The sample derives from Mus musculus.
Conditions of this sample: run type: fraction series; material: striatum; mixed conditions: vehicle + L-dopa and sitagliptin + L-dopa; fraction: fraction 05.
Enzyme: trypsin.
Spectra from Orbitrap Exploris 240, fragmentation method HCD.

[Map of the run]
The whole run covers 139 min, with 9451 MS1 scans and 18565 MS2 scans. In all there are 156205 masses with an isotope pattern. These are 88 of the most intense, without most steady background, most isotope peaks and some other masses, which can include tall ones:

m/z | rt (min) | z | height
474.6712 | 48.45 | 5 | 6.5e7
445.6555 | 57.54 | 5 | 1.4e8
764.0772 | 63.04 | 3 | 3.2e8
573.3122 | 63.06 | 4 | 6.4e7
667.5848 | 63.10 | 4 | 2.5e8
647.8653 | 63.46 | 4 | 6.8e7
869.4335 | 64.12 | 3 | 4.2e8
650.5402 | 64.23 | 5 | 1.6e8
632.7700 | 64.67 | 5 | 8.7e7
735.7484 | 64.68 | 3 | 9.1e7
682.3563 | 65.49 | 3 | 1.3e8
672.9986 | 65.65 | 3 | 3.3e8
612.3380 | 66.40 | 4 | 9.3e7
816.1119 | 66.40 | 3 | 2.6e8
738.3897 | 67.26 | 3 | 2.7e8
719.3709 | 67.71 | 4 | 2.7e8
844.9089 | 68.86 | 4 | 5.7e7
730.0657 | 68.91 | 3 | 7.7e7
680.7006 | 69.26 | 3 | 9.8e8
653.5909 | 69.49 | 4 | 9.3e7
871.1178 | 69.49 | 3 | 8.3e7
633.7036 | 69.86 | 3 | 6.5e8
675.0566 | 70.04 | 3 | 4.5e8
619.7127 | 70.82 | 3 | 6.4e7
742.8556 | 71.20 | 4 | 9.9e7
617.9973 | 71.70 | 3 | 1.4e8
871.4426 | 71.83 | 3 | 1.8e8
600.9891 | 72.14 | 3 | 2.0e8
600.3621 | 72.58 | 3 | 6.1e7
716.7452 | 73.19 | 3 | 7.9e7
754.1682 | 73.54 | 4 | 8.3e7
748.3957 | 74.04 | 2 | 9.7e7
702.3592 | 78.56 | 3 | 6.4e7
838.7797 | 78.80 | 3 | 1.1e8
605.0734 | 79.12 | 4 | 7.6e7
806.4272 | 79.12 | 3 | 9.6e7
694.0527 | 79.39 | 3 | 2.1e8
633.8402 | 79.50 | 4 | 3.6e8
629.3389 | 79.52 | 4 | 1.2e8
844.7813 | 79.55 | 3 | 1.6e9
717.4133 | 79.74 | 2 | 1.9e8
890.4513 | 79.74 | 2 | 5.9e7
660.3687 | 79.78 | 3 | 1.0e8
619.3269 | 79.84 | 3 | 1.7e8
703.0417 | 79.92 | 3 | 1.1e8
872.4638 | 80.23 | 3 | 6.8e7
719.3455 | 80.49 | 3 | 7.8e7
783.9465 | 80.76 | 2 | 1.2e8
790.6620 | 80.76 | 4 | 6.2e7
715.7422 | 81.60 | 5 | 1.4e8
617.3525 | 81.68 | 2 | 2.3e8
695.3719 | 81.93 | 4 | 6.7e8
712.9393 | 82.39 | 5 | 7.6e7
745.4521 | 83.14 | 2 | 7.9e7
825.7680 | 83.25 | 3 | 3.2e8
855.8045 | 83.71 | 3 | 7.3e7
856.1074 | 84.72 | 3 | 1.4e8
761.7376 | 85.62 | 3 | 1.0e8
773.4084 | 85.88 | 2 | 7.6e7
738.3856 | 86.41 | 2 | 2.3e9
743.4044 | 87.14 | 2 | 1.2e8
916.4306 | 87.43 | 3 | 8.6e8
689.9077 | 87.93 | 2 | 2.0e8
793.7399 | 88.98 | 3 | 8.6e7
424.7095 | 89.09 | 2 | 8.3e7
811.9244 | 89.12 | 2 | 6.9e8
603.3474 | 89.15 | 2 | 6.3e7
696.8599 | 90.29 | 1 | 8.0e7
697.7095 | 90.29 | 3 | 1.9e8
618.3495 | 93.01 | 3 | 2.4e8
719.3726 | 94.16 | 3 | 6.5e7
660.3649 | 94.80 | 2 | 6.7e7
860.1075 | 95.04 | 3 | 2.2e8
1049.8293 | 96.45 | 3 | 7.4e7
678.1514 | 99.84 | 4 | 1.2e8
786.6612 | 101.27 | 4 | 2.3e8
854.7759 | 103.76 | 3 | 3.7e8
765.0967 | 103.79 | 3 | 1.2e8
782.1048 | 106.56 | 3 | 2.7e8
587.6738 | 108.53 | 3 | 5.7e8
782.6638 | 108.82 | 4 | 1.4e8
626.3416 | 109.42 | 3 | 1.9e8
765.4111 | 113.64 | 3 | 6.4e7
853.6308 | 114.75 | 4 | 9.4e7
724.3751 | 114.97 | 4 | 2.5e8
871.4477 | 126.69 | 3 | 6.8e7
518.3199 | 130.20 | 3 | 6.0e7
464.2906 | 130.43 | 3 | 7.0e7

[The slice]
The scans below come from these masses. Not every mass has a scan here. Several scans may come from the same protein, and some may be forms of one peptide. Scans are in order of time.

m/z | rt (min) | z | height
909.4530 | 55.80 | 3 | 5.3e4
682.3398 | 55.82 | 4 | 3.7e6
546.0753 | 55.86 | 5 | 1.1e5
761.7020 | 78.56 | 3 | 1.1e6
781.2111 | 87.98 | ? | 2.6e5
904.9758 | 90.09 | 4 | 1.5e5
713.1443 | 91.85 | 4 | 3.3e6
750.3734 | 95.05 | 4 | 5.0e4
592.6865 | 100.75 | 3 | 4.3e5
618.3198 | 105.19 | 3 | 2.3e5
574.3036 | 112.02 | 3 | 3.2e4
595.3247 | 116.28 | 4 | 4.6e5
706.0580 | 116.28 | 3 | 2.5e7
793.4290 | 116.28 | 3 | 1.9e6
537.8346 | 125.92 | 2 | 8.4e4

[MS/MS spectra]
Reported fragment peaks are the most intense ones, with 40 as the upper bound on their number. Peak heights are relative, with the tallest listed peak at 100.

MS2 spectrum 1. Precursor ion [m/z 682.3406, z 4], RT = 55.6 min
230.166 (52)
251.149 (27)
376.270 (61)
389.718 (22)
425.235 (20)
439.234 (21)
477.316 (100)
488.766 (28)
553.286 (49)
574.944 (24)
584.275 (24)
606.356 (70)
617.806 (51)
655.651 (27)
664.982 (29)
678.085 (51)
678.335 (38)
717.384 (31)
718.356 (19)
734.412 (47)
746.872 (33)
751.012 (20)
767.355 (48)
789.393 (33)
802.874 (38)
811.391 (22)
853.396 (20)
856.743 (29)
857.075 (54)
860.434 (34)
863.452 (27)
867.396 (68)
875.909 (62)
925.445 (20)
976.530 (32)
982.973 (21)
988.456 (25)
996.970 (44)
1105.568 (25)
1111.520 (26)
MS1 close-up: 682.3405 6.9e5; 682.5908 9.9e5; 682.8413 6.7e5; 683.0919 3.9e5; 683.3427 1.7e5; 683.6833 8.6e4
Explained peaks:
376.27	y1
477.32	y2
606.36	y3
734.41	y4
863.45	y5
746.87	y10^2
925.45	y13^2
251.15	b2^2
439.23	b6^2
976.53	b7
488.77	b7^2
1105.57	b8
553.29	b8^2
617.81	b9^2
811.39	b12^2
875.91	b13^2
584.28	b13^3
996.97	b15^2
664.98	b15^3
718.36	b4-NH3
789.39	b5-NH3
860.43	b6-NH3
767.36	b11-NH3^2
802.87	b12-NH3^2
867.40	b13-NH3^2
988.46	b15-NH3^2
678.09	precursor-NH3^4
230.17	intact tag
678.34	precursor-NH3^4+i
Match: (+229.16)-DRFSAAVEEC(+57.02)RAELEQETK(+229.16) (confident)
From: Nesprin-1 (Syne1, Q6ZWR6)

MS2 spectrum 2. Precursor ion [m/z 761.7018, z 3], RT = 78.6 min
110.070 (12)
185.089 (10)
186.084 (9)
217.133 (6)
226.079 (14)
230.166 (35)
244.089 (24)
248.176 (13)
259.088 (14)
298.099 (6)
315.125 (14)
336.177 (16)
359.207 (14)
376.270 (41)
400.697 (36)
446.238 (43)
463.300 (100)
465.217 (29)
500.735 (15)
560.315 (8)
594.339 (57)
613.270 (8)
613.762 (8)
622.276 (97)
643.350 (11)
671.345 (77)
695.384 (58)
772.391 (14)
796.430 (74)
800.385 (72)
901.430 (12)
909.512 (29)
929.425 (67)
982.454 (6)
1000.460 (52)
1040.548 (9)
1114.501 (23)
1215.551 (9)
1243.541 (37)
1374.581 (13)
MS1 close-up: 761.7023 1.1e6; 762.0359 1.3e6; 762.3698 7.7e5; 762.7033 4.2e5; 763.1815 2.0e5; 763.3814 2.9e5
Explained peaks:
376.27	y1
463.30	y2
594.34	y3
695.38	y4
796.43	y5
909.51	y6
1040.55	y7
359.21	b1
446.24	b2
671.35	b4
800.39	b5
929.43	b6
1000.46	b7
1114.50	b8
1243.54	b9
1374.58	b10
982.45	b7-H2O
643.35	a4
772.39	a5
901.43	a6
1215.55	a9
185.09	int. SP
186.08	int. AN
226.08	int. NE-H2O
244.09	int. NE
259.09	int. EE
315.13	int. EAN
230.17	intact tag
Match: (+229.16)-ESPQEEANEMLTTMSK(+229.16) (confident)
From: Nesprin-1 (Syne1, Q6ZWR6)

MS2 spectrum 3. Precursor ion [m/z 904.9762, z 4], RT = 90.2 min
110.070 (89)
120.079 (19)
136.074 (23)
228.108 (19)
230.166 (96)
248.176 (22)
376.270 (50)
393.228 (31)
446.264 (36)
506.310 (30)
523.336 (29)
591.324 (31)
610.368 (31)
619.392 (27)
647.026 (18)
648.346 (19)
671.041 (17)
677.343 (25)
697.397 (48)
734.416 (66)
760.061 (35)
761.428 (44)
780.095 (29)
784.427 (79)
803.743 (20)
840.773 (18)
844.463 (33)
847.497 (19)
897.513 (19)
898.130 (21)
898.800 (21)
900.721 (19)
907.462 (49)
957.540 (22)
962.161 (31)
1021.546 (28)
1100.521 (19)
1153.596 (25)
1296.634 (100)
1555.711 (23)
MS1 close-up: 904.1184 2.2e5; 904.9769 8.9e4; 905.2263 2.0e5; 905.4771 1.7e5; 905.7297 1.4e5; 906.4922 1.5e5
Explained peaks:
376.27	y1
523.34	y2
610.37	y3
697.40	y4
784.43	y5
897.51	y6
393.23	b1
506.31	b2
619.39	b3
734.42	b4
847.50	b5
760.06	b16^3
840.77	b18^3
907.46	b20^3
900.72	precursor-NH3^4
120.08	immonium F
136.07	immonium Y
230.17	intact tag
Match: (+229.16)-YLIDISSENEAQK(+229.16)RGDELAELSSSFK(+229.16) (confident)
From: Nesprin-1 (Syne1, Q6ZWR6)
Likely also present: (+229.16)-FVDGLM(+15.99)IHSGDPVNYYVDTAVR (3+, m/z 905.11): y4 446.26, b3 591.32, b4 648.35, b5 761.43, b7 1021.55, y9 1100.52, y11 1296.63, y14 1555.71

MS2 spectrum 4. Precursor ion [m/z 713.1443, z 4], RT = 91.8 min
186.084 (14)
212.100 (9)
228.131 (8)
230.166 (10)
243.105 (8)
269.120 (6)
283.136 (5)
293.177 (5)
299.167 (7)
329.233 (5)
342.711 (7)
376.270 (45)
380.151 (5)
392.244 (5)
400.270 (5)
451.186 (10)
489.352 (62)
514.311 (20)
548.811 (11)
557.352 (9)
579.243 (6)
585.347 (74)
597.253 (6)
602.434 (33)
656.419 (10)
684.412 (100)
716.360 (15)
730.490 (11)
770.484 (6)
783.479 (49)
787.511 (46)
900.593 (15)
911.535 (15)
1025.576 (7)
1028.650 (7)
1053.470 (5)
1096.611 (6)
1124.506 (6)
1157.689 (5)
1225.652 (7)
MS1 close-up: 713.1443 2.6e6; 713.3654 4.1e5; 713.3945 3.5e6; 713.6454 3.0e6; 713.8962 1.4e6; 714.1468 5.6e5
Explained peaks:
376.27	y1
489.35	y2
602.43	y3
730.49	y4
787.51	y5
900.59	y6
1028.65	y7
1157.69	y8
329.23	b1
400.27	b2
514.31	b3
585.35	b4
684.41	b5
783.48	b6
911.54	b7
1025.58	b8
1096.61	b9
1225.65	b10
770.48	y5-NH3
557.35	a4
656.42	a5
186.08	int. AN
212.10	int. PN
228.13	int. VQ
243.11	int. QN
269.12	int. GPN
283.14	int. QGP
299.17	int. QLG
230.17	intact tag
Match: (+229.16)-VANAVVQNAEQGPNAEQLGQLLK(+229.16) (confident)
From: Serine/threonine-protein phosphatase 6 regulatory subunit 1 (Ppp6r1, Q7TSI3)

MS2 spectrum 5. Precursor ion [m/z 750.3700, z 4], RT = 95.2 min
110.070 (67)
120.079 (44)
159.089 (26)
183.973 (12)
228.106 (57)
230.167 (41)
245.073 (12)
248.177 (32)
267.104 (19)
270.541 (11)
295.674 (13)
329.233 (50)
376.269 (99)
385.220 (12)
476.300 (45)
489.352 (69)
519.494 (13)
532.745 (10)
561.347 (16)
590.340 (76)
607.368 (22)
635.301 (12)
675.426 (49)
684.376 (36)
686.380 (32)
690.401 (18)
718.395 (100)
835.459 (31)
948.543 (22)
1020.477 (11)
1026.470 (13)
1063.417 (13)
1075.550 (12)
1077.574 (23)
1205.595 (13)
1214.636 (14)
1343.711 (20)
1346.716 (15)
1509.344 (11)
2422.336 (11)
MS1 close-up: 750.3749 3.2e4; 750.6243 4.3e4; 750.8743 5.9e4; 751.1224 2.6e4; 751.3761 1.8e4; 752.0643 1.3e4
Explained peaks:
376.27	y1
489.35	y2
675.43	y3
835.46	y4
948.54	y5
1077.57	y6
1214.64	y7
329.23	b1
476.30	b2
590.34	b3
718.40	b4
1075.55	b7
690.40	a4
245.07	int. ED
267.10	int. HE
110.07	immonium H
120.08	immonium F
159.09	immonium W
230.17	intact tag
Match: (+229.16)-VFNQLEDELNSHEHELC(+57.02)WLK(+229.16) (confident)
From: Nesprin-1 (Syne1, Q6ZWR6)

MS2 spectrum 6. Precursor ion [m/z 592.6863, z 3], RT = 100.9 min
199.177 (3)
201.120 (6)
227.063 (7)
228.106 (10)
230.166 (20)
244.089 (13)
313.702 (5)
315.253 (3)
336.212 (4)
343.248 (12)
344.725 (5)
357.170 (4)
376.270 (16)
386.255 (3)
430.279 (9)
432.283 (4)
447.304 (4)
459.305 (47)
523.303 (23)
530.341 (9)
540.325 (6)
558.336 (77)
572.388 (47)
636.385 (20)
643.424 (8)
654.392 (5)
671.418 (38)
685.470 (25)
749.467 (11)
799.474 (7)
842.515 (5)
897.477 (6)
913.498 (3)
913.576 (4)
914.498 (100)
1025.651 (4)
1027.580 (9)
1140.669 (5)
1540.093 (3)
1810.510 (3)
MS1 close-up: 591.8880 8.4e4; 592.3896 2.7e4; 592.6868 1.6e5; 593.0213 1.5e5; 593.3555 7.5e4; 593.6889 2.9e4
Explained peaks:
376.27	y1
523.30	y2
636.39	y3
749.47	y4
343.25	b1
430.28	b2
558.34	b3
671.42	b4
799.47	b5
914.50	b6
1027.58	b7
1140.67	b8
459.31	y2-CH4SO
572.39	y3-CH4SO
685.47	y4-CH4SO
913.58	y6-CH4SO
540.33	b3-H2O
654.39	b4-NH3
897.48	b6-NH3
315.25	a1
530.34	a3
643.42	a4
244.09	int. QD
357.17	int. IQD
230.17	intact tag
Match: (+229.16)-LSQIQDILLM(+15.99)K(+229.16) (confident)
From: Nesprin-1 (Syne1, Q6ZWR6)

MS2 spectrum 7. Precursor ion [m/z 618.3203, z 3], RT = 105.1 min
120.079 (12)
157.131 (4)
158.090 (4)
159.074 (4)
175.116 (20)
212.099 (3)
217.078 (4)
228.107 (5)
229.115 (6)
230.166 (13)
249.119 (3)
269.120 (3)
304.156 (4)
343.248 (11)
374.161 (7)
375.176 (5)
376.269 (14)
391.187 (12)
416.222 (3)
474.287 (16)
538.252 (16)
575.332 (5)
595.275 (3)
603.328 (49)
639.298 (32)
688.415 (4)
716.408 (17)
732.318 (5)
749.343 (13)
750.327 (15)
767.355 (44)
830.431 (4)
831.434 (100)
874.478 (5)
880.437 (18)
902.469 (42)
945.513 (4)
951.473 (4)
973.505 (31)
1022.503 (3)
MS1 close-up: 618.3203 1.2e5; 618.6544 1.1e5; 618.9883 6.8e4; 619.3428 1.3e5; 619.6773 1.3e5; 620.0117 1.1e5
Explained peaks:
175.12	y1
304.16	y2
391.19	y3
538.25	y4
639.30	y5
767.36	y6
880.44	y7
951.47	y8
1022.50	y9
343.25	b1
474.29	b2
603.33	b3
716.41	b4
831.43	b5
902.47	b6
973.51	b7
158.09	y1-NH3
374.16	y3-NH3
749.34	y6-H2O
750.33	y6-NH3
375.18	y6-H2O^2
575.33	a3
688.42	a4
874.48	a6
945.51	a7
217.08	int. SE
229.12	int. LD
249.12	int. TF
120.08	immonium F
230.17	intact tag
Match: (+229.16)-LMELDAAIQTFSER (confident)
From: Nesprin-1 (Syne1, Q6ZWR6)

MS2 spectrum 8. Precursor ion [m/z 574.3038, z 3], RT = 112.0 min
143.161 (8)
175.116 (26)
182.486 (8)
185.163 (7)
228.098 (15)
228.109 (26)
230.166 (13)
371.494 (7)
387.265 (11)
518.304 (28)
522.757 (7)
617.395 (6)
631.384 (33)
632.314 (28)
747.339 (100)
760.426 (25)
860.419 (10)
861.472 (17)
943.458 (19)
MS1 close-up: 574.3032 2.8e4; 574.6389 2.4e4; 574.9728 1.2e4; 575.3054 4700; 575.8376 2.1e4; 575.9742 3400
Explained peaks:
175.12	y1
387.27	y3
518.30	y4
631.38	y5
760.43	y6
861.47	y7
632.31	b3
747.34	b4
860.42	b5
943.46	b6-H2O
230.17	intact tag
Match: (+229.16)-WTDDLTELMLVR (confident)
From: Nesprin-1 (Syne1, Q6ZWR6)

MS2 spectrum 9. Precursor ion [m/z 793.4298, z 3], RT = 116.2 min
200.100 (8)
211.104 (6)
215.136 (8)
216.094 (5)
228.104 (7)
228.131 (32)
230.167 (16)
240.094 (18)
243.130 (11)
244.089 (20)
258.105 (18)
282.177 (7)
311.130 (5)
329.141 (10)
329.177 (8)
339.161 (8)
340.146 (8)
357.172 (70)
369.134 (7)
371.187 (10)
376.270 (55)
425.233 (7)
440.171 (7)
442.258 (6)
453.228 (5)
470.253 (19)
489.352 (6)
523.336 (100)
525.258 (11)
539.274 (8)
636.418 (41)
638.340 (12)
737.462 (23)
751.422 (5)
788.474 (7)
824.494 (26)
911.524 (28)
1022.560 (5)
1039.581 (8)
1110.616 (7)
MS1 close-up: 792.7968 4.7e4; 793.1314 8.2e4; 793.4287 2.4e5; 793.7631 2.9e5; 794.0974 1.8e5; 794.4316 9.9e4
Explained peaks:
376.27	y1
523.34	y2
636.42	y3
737.46	y4
824.49	y5
911.52	y6
1039.58	y7
1110.62	y8
228.13	b2
357.17	b3
470.25	b4
1022.56	y7-NH3
211.10	b2-NH3
339.16	b3-H2O
340.15	b3-NH3
453.23	b4-NH3
751.42	b7-H2O
329.18	a3
442.26	a4
200.10	int. AQ
215.14	int. TL
216.09	int. QS
240.09	int. EQ-H2O
243.13	int. EI
244.09	int. NE
258.11	int. EQ
311.13	int. QEA-H2O
329.14	int. QEA
371.19	int. LEQ
230.17	intact tag
Match: INEILSVLEQEAQSSTLFK(+229.16) (confident)
From: Nesprin-1 (Syne1, Q6ZWR6)

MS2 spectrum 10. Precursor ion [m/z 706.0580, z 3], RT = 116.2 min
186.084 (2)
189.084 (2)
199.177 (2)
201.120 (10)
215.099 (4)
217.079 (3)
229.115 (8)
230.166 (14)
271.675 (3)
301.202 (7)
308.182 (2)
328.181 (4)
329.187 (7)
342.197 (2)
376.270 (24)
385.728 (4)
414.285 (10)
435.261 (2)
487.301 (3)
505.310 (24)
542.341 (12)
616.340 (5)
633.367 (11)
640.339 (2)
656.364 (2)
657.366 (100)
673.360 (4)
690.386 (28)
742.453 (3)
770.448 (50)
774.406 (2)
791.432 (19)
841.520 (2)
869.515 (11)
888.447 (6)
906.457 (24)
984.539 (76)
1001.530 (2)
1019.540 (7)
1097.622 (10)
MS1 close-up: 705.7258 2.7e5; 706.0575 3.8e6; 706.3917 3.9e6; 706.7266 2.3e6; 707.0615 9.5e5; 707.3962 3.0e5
Explained peaks:
376.27	y1
505.31	y2
633.37	y3
690.39	y4
791.43	y5
906.46	y6
1019.54	y7
301.20	b1
414.29	b2
542.34	b3
657.37	b4
770.45	b5
869.52	b6
984.54	b7
1097.62	b8
487.30	y2-H2O
616.34	y3-NH3
308.18	y3-H2O^2
673.36	y4-NH3
774.41	y5-NH3
888.45	y6-H2O
1001.53	y7-H2O
640.34	b4-NH3
742.45	a5
841.52	a6
186.08	int. GQ
189.08	int. DT-CO
201.12	int. DL-CO
215.10	int. VD
217.08	int. DT
229.12	int. DL
328.18	int. DLV
342.20	int. DLL
230.17	intact tag
Match: (+229.16)-ALQDLVDLLDTGQEK(+229.16) (confident)
From: Nesprin-1 (Syne1, Q6ZWR6)

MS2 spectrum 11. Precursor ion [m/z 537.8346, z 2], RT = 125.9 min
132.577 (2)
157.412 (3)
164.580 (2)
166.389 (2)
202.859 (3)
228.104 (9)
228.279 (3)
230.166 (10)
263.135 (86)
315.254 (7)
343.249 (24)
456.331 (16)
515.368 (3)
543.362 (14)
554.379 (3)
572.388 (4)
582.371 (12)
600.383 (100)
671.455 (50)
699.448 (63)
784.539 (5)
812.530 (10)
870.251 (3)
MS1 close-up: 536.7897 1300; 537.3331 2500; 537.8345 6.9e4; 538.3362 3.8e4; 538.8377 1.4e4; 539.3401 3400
Explained peaks:
263.14	y2
343.25	b1
456.33	b2
543.36	b3
600.38	b4
699.45	b5
812.53	b6
582.37	b4-H2O
315.25	a1
515.37	a3
572.39	a4
671.46	a5
784.54	a6
230.17	intact tag
Match: (+229.16)-LLSGVLPF (confident)
From: Nesprin-1 (Syne1, Q6ZWR6)

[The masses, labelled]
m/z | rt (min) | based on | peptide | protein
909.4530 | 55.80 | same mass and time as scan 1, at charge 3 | (+229.16)-DRFSAAVEEC(+57.02)RAELEQETK(+229.16) | Syne1
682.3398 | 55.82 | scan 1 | (+229.16)-DRFSAAVEEC(+57.02)RAELEQETK(+229.16) | Syne1
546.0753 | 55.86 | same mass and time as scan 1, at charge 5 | (+229.16)-DRFSAAVEEC(+57.02)RAELEQETK(+229.16) | Syne1
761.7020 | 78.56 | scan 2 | (+229.16)-ESPQEEANEMLTTMSK(+229.16) | Syne1
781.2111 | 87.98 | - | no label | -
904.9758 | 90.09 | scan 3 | (+229.16)-YLIDISSENEAQK(+229.16)RGDELAELSSSFK(+229.16) | Syne1
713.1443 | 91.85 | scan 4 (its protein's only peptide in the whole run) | (+229.16)-VANAVVQNAEQGPNAEQLGQLLK(+229.16) | Ppp6r1 (rests on one peptide)
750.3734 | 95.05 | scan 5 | (+229.16)-VFNQLEDELNSHEHELC(+57.02)WLK(+229.16) | Syne1
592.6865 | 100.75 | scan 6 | (+229.16)-LSQIQDILLM(+15.99)K(+229.16) | Syne1
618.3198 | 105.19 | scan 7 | (+229.16)-LMELDAAIQTFSER | Syne1
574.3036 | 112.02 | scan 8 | (+229.16)-WTDDLTELMLVR | Syne1
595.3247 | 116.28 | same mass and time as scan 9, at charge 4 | INEILSVLEQEAQSSTLFK(+229.16) | Syne1
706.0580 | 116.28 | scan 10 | (+229.16)-ALQDLVDLLDTGQEK(+229.16) | Syne1
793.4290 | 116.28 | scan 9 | INEILSVLEQEAQSSTLFK(+229.16) | Syne1
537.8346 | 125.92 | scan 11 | (+229.16)-LLSGVLPF | Syne1

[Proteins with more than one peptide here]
- Scans 1, 2, 3, 5, 6, 7, 8, 9, 10 and 11: 10 peptides of Nesprin-1 (Syne1, Q6ZWR6). These scans cover residues 776-791, 834-852, 1029-1047, 1190-1215, 2018-2037, 2662-2672, 5474-5487, 6335-6342, 6597-6611 and 7727-7738 of its 8799 residues.